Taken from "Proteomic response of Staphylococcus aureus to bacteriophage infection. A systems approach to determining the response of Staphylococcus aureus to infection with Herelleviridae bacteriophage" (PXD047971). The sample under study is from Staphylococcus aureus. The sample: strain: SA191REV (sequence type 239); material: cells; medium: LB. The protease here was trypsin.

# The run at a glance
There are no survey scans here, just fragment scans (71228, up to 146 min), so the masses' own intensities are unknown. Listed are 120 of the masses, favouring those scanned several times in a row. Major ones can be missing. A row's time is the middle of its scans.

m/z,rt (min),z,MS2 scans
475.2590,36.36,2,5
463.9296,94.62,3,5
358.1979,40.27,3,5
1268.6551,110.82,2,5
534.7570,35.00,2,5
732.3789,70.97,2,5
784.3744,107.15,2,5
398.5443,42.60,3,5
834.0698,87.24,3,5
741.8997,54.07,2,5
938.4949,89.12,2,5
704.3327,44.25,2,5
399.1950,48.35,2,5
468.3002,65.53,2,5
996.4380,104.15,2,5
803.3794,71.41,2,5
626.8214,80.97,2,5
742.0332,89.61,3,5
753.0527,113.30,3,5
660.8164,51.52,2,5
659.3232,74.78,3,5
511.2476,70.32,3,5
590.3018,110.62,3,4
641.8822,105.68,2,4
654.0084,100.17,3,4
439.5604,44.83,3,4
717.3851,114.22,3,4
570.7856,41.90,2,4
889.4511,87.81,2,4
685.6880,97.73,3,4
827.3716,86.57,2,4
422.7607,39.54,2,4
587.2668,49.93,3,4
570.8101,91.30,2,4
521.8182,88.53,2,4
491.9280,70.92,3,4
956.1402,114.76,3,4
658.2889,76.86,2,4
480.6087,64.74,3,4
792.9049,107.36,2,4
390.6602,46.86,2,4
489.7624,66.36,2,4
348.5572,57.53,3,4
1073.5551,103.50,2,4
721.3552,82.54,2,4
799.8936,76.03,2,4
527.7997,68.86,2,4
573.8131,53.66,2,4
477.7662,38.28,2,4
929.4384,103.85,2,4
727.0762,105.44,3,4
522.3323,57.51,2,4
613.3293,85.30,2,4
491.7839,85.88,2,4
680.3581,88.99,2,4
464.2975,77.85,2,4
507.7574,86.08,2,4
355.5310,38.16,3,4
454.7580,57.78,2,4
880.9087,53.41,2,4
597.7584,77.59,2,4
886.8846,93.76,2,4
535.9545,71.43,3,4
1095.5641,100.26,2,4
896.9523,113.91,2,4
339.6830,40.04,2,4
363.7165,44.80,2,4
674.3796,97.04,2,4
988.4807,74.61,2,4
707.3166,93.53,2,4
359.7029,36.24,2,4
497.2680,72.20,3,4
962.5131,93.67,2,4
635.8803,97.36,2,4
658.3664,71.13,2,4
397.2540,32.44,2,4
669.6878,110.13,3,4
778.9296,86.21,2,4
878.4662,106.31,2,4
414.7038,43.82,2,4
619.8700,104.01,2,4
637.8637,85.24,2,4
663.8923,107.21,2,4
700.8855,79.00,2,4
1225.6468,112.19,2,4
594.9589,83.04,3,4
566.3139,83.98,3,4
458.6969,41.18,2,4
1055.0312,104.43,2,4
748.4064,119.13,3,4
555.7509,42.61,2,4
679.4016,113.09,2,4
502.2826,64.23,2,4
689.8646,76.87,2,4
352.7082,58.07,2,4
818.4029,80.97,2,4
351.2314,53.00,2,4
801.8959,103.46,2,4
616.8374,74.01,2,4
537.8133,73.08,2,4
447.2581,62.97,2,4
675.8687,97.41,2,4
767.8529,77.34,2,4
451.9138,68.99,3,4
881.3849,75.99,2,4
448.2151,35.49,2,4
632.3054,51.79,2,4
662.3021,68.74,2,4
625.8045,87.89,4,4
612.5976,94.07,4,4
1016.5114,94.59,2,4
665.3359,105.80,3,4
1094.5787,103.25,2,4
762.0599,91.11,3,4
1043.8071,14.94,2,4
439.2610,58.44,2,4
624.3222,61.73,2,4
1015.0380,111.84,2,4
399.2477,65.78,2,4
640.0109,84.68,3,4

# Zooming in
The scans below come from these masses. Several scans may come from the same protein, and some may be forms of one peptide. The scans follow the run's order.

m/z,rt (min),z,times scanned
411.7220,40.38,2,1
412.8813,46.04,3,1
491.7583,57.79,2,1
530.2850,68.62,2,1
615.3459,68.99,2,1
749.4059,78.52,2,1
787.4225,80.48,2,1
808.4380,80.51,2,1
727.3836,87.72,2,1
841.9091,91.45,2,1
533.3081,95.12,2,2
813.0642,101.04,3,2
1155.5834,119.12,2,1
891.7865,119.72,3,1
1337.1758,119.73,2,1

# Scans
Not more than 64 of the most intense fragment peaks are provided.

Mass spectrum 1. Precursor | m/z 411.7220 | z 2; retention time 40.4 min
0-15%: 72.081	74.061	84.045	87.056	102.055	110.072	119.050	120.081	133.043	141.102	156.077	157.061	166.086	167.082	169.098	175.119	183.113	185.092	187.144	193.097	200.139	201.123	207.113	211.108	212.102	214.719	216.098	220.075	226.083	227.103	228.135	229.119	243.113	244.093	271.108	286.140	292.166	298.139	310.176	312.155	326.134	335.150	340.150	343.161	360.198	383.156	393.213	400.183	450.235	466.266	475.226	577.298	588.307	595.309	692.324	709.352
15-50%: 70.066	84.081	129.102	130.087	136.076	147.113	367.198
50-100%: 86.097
Assignment: LNEVGYK
Match confidence: confident
Runners-up: none in contention
Assignments: 72.081 imm. V | 84.045 imm. E-H2O | 84.081 imm. K-NH3 | 86.097 imm. L/I | 87.056 imm. N | 102.055 imm. E | 129.102 y(1)-H2O | 130.087 y(1)-NH3 | 136.076 imm. Y | 147.113 y(1) | 200.139 a(2) | 201.123 EV-CO internal | 211.108 b(2)-NH3 | 216.098 NE-CO internal | 226.083 NE-H2O internal | 228.135 b(2) | 229.119 EV internal | 244.093 NE internal | 286.140 EVG internal | 292.166 y(2)-H2O | 310.176 y(2) | 340.150 b(3)-NH3 | 343.161 NEV internal | 367.198 y(3) | 400.183 NEVG internal | 466.266 y(4) | 577.298 y(5)-H2O | 595.309 y(5) | 692.324 y(6)-NH3 | 709.352 y(6)

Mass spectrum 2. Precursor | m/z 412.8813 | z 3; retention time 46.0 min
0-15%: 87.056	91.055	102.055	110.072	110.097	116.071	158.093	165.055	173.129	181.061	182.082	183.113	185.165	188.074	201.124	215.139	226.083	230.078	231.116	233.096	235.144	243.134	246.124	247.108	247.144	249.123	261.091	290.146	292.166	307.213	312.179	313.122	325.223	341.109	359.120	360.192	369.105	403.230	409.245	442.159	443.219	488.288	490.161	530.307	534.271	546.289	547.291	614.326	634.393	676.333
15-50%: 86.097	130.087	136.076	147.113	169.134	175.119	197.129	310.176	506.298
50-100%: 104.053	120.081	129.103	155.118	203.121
Assignment: MENDIKPVYK
Match confidence: confident
Runners-up: none in contention
Assignments: 86.097 imm. L/I | 87.056 imm. N | 102.055 imm. E | 104.053 imm. M | 129.103 y(1)-H2O | 130.087 y(1)-NH3 | 136.076 imm. Y | 147.113 y(1) | 233.096 a(2) | 261.091 b(2) | 292.166 y(2)-H2O | 310.176 y(2) | 325.223 KPV internal | 341.109 END-H2O internal | 359.120 END internal | 360.192 PVY internal | 409.245 y(3) | 488.288 y(4)-H2O | 490.161 b(4) | 506.298 y(4) | 634.393 y(5)

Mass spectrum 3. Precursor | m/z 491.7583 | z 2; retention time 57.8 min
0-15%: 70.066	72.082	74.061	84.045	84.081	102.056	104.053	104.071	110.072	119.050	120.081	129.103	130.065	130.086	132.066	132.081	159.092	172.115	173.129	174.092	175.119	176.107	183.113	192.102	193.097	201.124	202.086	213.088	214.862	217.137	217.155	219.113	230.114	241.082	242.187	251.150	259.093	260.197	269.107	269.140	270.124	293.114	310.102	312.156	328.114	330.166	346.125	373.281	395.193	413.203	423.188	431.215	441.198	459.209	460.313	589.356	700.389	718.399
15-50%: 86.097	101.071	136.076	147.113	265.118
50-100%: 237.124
Assignment: TYEESLLK
Match confidence: confident
Runners-up: none in contention
Assignments: 74.061 a(1) | 84.045 imm. E-H2O | 84.081 imm. K-NH3 | 86.097 imm. L/I | 102.056 imm. E | 129.103 y(1)-H2O | 130.086 y(1)-NH3 | 136.076 imm. Y | 147.113 y(1) | 173.129 SL-CO internal | 183.113 SL-H2O internal | 201.124 SL internal | 237.124 a(2) | 241.082 EE-H2O internal | 242.187 y(2)-H2O | 259.093 EE internal | 260.197 y(2) | 265.118 b(2) | 293.114 YE internal | 312.156 ESL-H2O internal | 328.114 EES-H2O internal | 330.166 ESL internal | 346.125 EES internal | 373.281 y(3) | 459.209 EESL internal | 460.313 y(4) | 589.356 y(5) | 700.389 y(6)-H2O | 718.399 y(6)

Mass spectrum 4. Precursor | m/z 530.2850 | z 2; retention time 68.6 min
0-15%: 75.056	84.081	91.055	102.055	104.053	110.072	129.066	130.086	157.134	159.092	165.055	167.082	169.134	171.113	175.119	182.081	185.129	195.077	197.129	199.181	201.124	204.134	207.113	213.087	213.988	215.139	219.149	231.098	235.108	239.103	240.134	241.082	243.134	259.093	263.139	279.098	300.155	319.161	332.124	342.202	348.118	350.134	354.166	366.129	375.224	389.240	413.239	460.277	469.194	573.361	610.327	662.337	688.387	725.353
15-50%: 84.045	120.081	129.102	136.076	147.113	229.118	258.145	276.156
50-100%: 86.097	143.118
Assignment: EELDLALEK
Match confidence: probable
Runners-up: none in contention
Assignments: 84.045 imm. E-H2O | 84.081 imm. K-NH3 | 86.097 imm. L/I | 102.055 a(1) | 129.102 y(1)-H2O | 130.086 y(1)-NH3 | 147.113 y(1) | 231.098 a(2) | 241.082 b(2)-H2O | 258.145 y(2)-H2O | 259.093 b(2) | 276.156 y(2) | 300.155 DLA internal | 342.202 LDL internal | 354.166 b(3)-H2O | 389.240 y(3) | 413.239 LDLA internal | 460.277 y(4) | 469.194 b(4)-H2O | 573.361 y(5) | 688.387 y(6)

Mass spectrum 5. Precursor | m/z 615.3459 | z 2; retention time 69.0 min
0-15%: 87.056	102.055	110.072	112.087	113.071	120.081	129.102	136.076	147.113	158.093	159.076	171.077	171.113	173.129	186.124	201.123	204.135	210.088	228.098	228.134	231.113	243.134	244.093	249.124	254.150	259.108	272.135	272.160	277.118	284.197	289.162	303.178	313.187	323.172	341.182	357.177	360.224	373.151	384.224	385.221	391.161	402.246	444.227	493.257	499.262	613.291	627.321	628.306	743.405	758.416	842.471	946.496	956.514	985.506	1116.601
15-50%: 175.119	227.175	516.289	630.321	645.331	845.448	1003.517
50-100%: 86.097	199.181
Assignment: ILGTSLENLNR
Match confidence: confident
Runners-up: none in contention
Assignments: 86.097 imm. L/I | 87.056 imm. N | 102.055 imm. E | 112.087 imm. R-NH3 | 158.093 y(1)-NH3 | 159.076 GT internal | 171.113 LG internal | 173.129 SL-CO internal | 175.119 y(1) | 199.181 a(2) | 201.123 SL internal | 227.175 b(2) | 228.134 NL internal | 243.134 LE internal | 244.093 EN internal | 254.150 LGT-H2O internal | 272.135 y(2)-NH3 | 272.160 LGT internal | 284.197 b(3) | 289.162 y(2) | 323.172 y(5) 2+ | 357.177 LEN internal | 385.221 y(3)-NH3 | 402.246 y(3) | 493.257 y(9)-H2O 2+ | 499.262 y(4)-NH3 | 516.289 y(4) | 627.321 y(5)-H2O | 628.306 y(5)-NH3 | 645.331 y(5) | 758.416 y(6) | 845.448 y(7) | 946.496 y(8) | 985.506 y(9)-H2O | 1003.517 y(9) | 1116.601 y(10)

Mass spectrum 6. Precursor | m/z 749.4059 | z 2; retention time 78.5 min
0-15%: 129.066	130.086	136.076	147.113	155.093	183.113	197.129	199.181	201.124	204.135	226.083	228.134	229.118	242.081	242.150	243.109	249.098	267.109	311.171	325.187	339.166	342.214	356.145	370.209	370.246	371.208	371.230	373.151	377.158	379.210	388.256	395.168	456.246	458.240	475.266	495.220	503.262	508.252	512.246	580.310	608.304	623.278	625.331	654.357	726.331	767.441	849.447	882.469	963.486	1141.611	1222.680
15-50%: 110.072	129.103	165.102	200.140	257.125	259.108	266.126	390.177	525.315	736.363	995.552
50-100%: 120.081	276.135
Assignment: FQNIIDIEHQLK
Match confidence: confident
Runners-up: none in contention
Assignments: 110.072 imm. H | 120.081 imm. F | 129.103 y(1)-H2O | 130.086 y(1)-NH3 | 147.113 y(1) | 200.140 NI-CO internal | 201.124 ID-CO internal | 228.134 NI internal | 229.118 ID internal | 242.150 QL internal | 243.109 QN internal | 249.098 EH-H2O internal | 259.108 b(2)-NH3 | 266.126 HQ internal | 267.109 EH internal | 276.135 b(2) | 370.246 y(3)-H2O | 371.230 y(3)-NH3 | 373.151 b(3)-NH3 | 377.158 EHQ-H2O internal | 379.210 HQL internal | 388.256 y(3) | 390.177 b(3) | 395.168 EHQ internal | 456.246 NIID internal | 475.266 a(4) | 495.220 DIEH internal | 503.262 b(4) | 508.252 IEHQ internal | 525.315 y(4) | 654.357 y(5) | 767.441 y(6) | 882.469 y(7) | 995.552 y(8) | 1222.680 y(10)

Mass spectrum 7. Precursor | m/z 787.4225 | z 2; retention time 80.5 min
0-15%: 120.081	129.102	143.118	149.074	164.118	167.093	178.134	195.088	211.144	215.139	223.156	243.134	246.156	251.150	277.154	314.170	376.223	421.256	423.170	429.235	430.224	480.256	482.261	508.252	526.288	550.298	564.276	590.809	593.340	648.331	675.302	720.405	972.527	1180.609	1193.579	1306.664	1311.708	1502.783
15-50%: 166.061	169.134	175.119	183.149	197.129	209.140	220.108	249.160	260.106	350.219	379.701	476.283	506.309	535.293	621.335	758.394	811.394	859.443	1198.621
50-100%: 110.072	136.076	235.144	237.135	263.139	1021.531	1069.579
Assignment: VYIEPLTHDFIAR
Match confidence: confident
Runners-up: none in contention
Assignments: 110.072 imm. H | 120.081 imm. F | 136.076 imm. Y | 175.119 y(1) | 183.149 PL-CO internal | 197.129 LT-H2O internal | 211.144 PL internal | 215.139 LT internal | 235.144 a(2) | 243.134 IE internal | 246.156 y(2) | 249.160 YI-CO internal | 263.139 b(2) | 277.154 YI internal | 376.223 b(3) | 379.701 y(6) 2+ | 430.224 y(7) 2+ | 506.309 y(4) | 526.288 y(9)-H2O 2+ | 535.293 y(9) 2+ | 564.276 PLTHD internal | 590.809 y(10)-H2O 2+ | 621.335 y(5) | 758.394 y(6) | 859.443 y(7) | 972.527 y(8) | 1069.579 y(9) | 1180.609 y(10)-H2O | 1198.621 y(10) | 1311.708 y(11)
Looks chimeric with: VHLAEIGHPVIGDPLYGDSTLR (3+), giving 237.135 b(2) | 350.219 b(3) | 421.256 b(4) | 476.283 y(4) | 550.298 b(5) | 648.331 y(6) | 720.405 b(7) | 811.394 y(7) | 1021.531 y(9) | 1193.579 y(11) | 1306.664 y(12) | 1502.783 y(14)

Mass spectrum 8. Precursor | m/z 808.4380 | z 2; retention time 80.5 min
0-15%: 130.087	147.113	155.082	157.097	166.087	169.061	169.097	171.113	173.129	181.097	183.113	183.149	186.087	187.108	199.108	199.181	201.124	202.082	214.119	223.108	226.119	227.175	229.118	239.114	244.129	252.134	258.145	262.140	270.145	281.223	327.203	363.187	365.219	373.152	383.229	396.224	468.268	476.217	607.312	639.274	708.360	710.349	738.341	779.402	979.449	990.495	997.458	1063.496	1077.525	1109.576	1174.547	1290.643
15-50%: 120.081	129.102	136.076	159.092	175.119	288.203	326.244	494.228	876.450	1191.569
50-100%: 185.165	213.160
Assignment: VILVNSNPATIMTDK
Match confidence: confident
Runners-up: none in contention
Assignments: 129.102 y(1)-H2O | 130.087 y(1)-NH3 | 147.113 y(1) | 169.097 PA internal | 185.165 a(2) | 199.181 IL-CO internal | 202.082 NS internal | 213.160 b(2) | 214.119 VN internal | 227.175 IL internal | 244.129 y(2)-H2O | 252.134 PAT-H2O internal | 262.140 y(2) | 270.145 PAT internal | 326.244 b(3) | 327.203 LVN internal | 363.187 y(3) | 383.229 PATI internal | 476.217 y(4)-H2O | 494.228 y(4) | 607.312 y(5) | 708.360 y(6) | 779.402 y(7) | 876.450 y(8) | 990.495 y(9) | 1077.525 y(10) | 1174.547 y(11)-NH3 | 1191.569 y(11) | 1290.643 y(12)

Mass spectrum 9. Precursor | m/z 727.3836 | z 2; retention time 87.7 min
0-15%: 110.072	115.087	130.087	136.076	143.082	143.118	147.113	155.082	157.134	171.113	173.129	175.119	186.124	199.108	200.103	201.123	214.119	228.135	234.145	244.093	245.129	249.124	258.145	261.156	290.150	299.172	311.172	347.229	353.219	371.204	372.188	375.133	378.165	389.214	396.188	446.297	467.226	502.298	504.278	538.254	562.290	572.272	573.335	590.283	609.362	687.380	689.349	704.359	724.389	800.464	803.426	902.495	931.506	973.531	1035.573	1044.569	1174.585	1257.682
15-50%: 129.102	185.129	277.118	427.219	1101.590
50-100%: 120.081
Assignment: AAFEPTLDYVISK
Match confidence: confident
Runners-up: none in contention
Assignments: 115.087 a(2) | 120.081 imm. F | 129.102 y(1)-H2O | 130.087 y(1)-NH3 | 136.076 imm. Y | 143.082 b(2) | 147.113 y(1) | 234.145 y(2) | 290.150 b(3) | 347.229 y(3) | 378.165 DYV internal | 427.219 PTLD internal | 446.297 y(4) | 590.283 PTLDY internal | 609.362 y(5) | 689.349 PTLDYV internal | 724.389 y(6) | 1035.573 y(9)

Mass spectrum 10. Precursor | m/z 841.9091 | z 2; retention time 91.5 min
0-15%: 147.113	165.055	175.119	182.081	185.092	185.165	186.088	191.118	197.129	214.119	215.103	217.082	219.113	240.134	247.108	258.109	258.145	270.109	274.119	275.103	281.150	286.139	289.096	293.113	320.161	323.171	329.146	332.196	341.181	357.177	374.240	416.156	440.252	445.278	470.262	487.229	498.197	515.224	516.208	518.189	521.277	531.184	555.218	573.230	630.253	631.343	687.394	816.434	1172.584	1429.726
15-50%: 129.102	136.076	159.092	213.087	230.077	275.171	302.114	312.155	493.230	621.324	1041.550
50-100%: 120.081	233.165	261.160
Assignment: LFATDWDNVKPDVY
Match confidence: likely
Runners-up: none in contention
Assignments: 120.081 imm. F | 136.076 imm. Y | 159.092 imm. W | 182.081 y(1) | 185.092 PD-CO internal | 191.118 FA-CO internal | 213.087 PD internal | 214.119 NV internal | 215.103 DV internal | 217.082 TD internal | 219.113 FA internal | 230.077 DN internal | 233.165 a(2) | 261.160 b(2) | 274.119 DW-CO internal | 281.150 y(2) | 302.114 DW internal | 312.155 PDV internal | 320.161 FAT internal | 329.146 DNV internal | 332.196 b(3) | 341.181 KPD internal | 416.156 WDN internal | 440.252 VKPD internal | 493.230 y(4) | 515.224 WDNV internal | 518.189 TDWD internal | 531.184 DWDN internal | 621.324 y(5) | 1172.584 b(10)-H2O

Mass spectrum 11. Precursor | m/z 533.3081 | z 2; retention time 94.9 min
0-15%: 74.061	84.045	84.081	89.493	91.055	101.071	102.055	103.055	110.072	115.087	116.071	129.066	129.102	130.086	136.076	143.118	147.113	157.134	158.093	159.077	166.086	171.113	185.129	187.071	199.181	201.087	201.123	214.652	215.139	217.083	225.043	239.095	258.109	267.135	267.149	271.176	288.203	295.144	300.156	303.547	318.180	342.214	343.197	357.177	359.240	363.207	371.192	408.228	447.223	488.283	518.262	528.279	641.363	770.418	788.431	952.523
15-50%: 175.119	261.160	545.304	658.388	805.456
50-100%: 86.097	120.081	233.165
Assignment: LFFIGEAIR
Match confidence: confident
Runners-up: none in contention
Assignments: 84.045 imm. E-H2O | 86.097 imm. L/I | 102.055 imm. E | 120.081 imm. F | 143.118 IG-CO internal | 157.134 AI-CO internal | 158.093 y(1)-NH3 | 159.077 GE-CO internal | 171.113 IG internal | 175.119 y(1) | 185.129 AI internal | 187.071 GE internal | 201.087 EA internal | 233.165 a(2) | 258.109 GEA internal | 261.160 b(2) | 267.149 FF-CO internal | 271.176 y(2)-NH3 | 288.203 y(2) | 295.144 FF internal | 300.156 IGE internal | 318.180 FIG internal | 342.214 y(3)-NH3 | 359.240 y(3) | 371.192 IGEA internal | 408.228 b(3) | 447.223 FIGE internal | 488.283 y(4) | 528.279 y(5)-NH3 | 545.304 y(5) | 641.363 y(6)-NH3 | 658.388 y(6) | 788.431 y(7)-NH3 | 805.456 y(7) | 952.523 y(8)

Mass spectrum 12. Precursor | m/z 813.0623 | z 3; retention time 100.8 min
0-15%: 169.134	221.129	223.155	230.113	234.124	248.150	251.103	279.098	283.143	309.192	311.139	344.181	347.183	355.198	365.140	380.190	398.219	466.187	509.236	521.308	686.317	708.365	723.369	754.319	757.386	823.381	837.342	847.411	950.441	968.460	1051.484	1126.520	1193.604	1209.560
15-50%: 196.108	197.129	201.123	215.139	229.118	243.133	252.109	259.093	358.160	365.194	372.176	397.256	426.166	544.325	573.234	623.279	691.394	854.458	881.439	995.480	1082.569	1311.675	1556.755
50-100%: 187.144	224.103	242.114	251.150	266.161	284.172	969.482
Assignment: GTTLEEIHNMTQIDYFFLHK
Match confidence: probable
Runners-up: none in contention
Assignments: 242.114 b(3)-H2O | 266.161 y(2)-H2O | 284.172 y(2) | 344.181 TLE internal | 355.198 b(4)-H2O | 365.194 IHN internal | 372.176 LEE internal | 380.190 EIH internal | 397.256 y(3) | 398.219 FLH internal | 426.166 DYF internal | 509.236 EEIH internal | 544.325 y(4) | 573.234 DYFF internal | 691.394 y(5) | 847.411 y(13) 2+ | 854.458 y(6) | 881.439 b(8) | 969.482 y(7) | 995.480 b(9) | 1082.569 y(8) | 1126.520 b(10) | 1193.604 y(9)-NH3 | 1209.560 b(11)-H2O | 1311.675 y(10) | 1556.755 y(12)

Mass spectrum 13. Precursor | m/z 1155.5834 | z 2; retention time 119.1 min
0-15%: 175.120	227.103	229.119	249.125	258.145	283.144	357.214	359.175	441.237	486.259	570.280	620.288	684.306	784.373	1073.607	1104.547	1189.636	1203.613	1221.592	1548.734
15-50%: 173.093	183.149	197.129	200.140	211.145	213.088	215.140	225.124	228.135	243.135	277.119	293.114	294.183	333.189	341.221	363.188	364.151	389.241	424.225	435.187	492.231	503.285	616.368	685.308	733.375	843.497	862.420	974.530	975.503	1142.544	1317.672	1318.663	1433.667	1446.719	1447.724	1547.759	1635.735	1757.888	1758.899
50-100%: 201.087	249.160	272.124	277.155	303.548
Assignment: LYFEPLTEEDVMNIINLEK
Match confidence: confident
Runners-up: none in contention
Assignments: 249.160 a(2) | 258.145 y(2)-H2O | 277.155 b(2) | 341.221 NII internal | 359.175 MNI internal | 389.241 y(3) | 424.225 b(3) | 441.237 EPLT internal | 486.259 y(4)-NH3 | 503.285 y(4) | 570.280 PLTEE internal | 616.368 y(5) | 685.308 PLTEED internal | 843.497 y(7) | 974.530 y(8) | 1073.607 y(9) | 1317.672 y(11) | 1446.719 y(12) | 1447.724 y(12) 13C | 1547.759 y(13) | 1757.888 y(15) | 1758.899 y(15) 13C

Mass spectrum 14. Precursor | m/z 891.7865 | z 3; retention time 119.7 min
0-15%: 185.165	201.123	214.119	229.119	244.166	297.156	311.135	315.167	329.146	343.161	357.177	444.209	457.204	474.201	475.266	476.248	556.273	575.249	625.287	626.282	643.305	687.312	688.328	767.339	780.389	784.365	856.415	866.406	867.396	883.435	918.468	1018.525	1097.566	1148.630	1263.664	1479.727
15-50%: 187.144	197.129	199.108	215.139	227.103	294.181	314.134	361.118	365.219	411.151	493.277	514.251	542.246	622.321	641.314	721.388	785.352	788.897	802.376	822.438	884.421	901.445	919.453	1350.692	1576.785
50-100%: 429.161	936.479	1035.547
Assignment: TLMNDLNVPVPESDIVNTVEQAFK
Match confidence: confident
Runners-up: none in contention
Assignments: 187.144 a(2) | 197.129 b(2)-H2O | 199.108 PE-CO internal | 201.123 TV internal | 214.119 NV internal | 215.139 b(2) | 227.103 PE internal | 229.119 DL internal | 294.181 y(2) | 297.156 VNT-H2O internal | 311.135 EQA-H2O internal | 314.134 PES internal | 315.167 VNT internal | 329.146 EQA internal | 343.161 NDL internal | 357.177 VEQ internal | 361.118 MND internal | 365.219 y(3) | 429.161 PESD internal | 444.209 NTVE internal | 457.204 NDLN internal | 474.201 LMND internal | 475.266 y(4)-H2O | 476.248 y(4)-NH3 | 493.277 y(4) | 542.246 PESDI internal | 575.249 b(5) | 622.321 y(5) | 625.287 PVPESD internal | 641.314 PESDIV internal | 688.328 b(6) | 721.388 y(6) | 780.389 y(14)-NH3 2+ | 784.365 b(7)-H2O | 785.352 b(7)-NH3 | 788.897 y(14) 2+ | 802.376 b(7) | 822.438 y(7) | 883.435 b(8)-H2O | 884.421 b(8)-NH3 | 901.445 b(8) | 918.468 y(8)-H2O | 919.453 y(8)-NH3 | 936.479 y(8) | 1018.525 y(9)-NH3 | 1035.547 y(9) | 1097.566 b(10) | 1148.630 y(10) | 1263.664 y(11) | 1350.692 y(12) | 1479.727 y(13) | 1576.785 y(14)

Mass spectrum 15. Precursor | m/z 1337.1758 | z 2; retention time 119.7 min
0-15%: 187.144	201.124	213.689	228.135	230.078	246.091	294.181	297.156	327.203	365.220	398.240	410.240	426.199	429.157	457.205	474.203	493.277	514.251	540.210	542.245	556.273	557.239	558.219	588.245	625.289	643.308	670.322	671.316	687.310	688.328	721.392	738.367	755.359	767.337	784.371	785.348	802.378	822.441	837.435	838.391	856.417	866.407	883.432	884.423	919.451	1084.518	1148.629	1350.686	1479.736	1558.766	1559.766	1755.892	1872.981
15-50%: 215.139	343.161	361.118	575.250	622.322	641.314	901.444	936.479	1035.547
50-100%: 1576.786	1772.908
Same neutral mass as scan 14, at another charge and at about the same time. Shared peaks include that scan's y(6), y(7), y(8), y(9), y(10), y(12), y(13) and y(14).
Assignment: TLMNDLNVPVPESDIVNTVEQAFK
Match confidence: confident
Runners-up: none in contention
Assignments: 187.144 a(2) | 201.124 TV internal | 215.139 b(2) | 228.135 LN internal | 230.078 ND internal | 246.091 MN internal | 294.181 y(2) | 327.203 LNV internal | 343.161 NDL internal | 361.118 MND internal | 365.220 y(3) | 410.240 NVPV internal | 457.205 NDLN internal | 474.203 LMND internal | 493.277 y(4) | 542.245 PESDI internal | 557.239 b(5)-H2O | 558.219 b(5)-NH3 | 575.250 b(5) | 622.322 y(5) | 641.314 PESDIV internal | 670.322 b(6)-H2O | 688.328 b(6) | 721.392 y(6) | 784.371 b(7)-H2O | 785.348 b(7)-NH3 | 802.378 b(7) | 822.441 y(7) | 883.432 b(8)-H2O | 884.423 b(8)-NH3 | 901.444 b(8) | 919.451 y(8)-NH3 | 936.479 y(8) | 1035.547 y(9) | 1148.629 y(10) | 1350.686 y(12) | 1479.736 y(13) | 1558.766 y(14)-H2O | 1559.766 y(14)-NH3 | 1576.786 y(14) | 1755.892 y(16)-NH3 | 1772.908 y(16)

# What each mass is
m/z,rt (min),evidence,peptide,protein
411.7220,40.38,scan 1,LNEVGYK,carB
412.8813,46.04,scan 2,MENDIKPVYK,carB
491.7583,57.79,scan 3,TYEESLLK,carB
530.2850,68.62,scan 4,EELDLALEK,rocD2
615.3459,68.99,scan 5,ILGTSLENLNR,carB
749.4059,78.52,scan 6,FQNIIDIEHQLK,carB
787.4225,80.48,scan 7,VYIEPLTHDFIAR,carB
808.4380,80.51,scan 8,VILVNSNPATIMTDK,carB
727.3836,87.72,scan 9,AAFEPTLDYVISK,carB
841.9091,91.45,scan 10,LFATDWDNVKPDVY (uncertain),"rocD2, if the peptide is right"
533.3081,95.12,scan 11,LFFIGEAIR,carB
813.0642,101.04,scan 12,GTTLEEIHNMTQIDYFFLHK,carB
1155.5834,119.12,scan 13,LYFEPLTEEDVMNIINLEK,carB
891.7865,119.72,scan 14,TLMNDLNVPVPESDIVNTVEQAFK,carB
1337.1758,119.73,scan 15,TLMNDLNVPVPESDIVNTVEQAFK,carB

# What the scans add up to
- Scans 1, 2, 3, 5, 6, 7, 8, 9, 11, 12, 13, 14 and 15: 12 peptides of Carbamoyl phosphate synthase large chain (carB, P63739). These scans cover residues 44-58, 64-76, 134-157, 344-356, 388-395, 432-440, 442-473, 511-520, 608-626, 653-663 and 957-963 of its 1057 residues.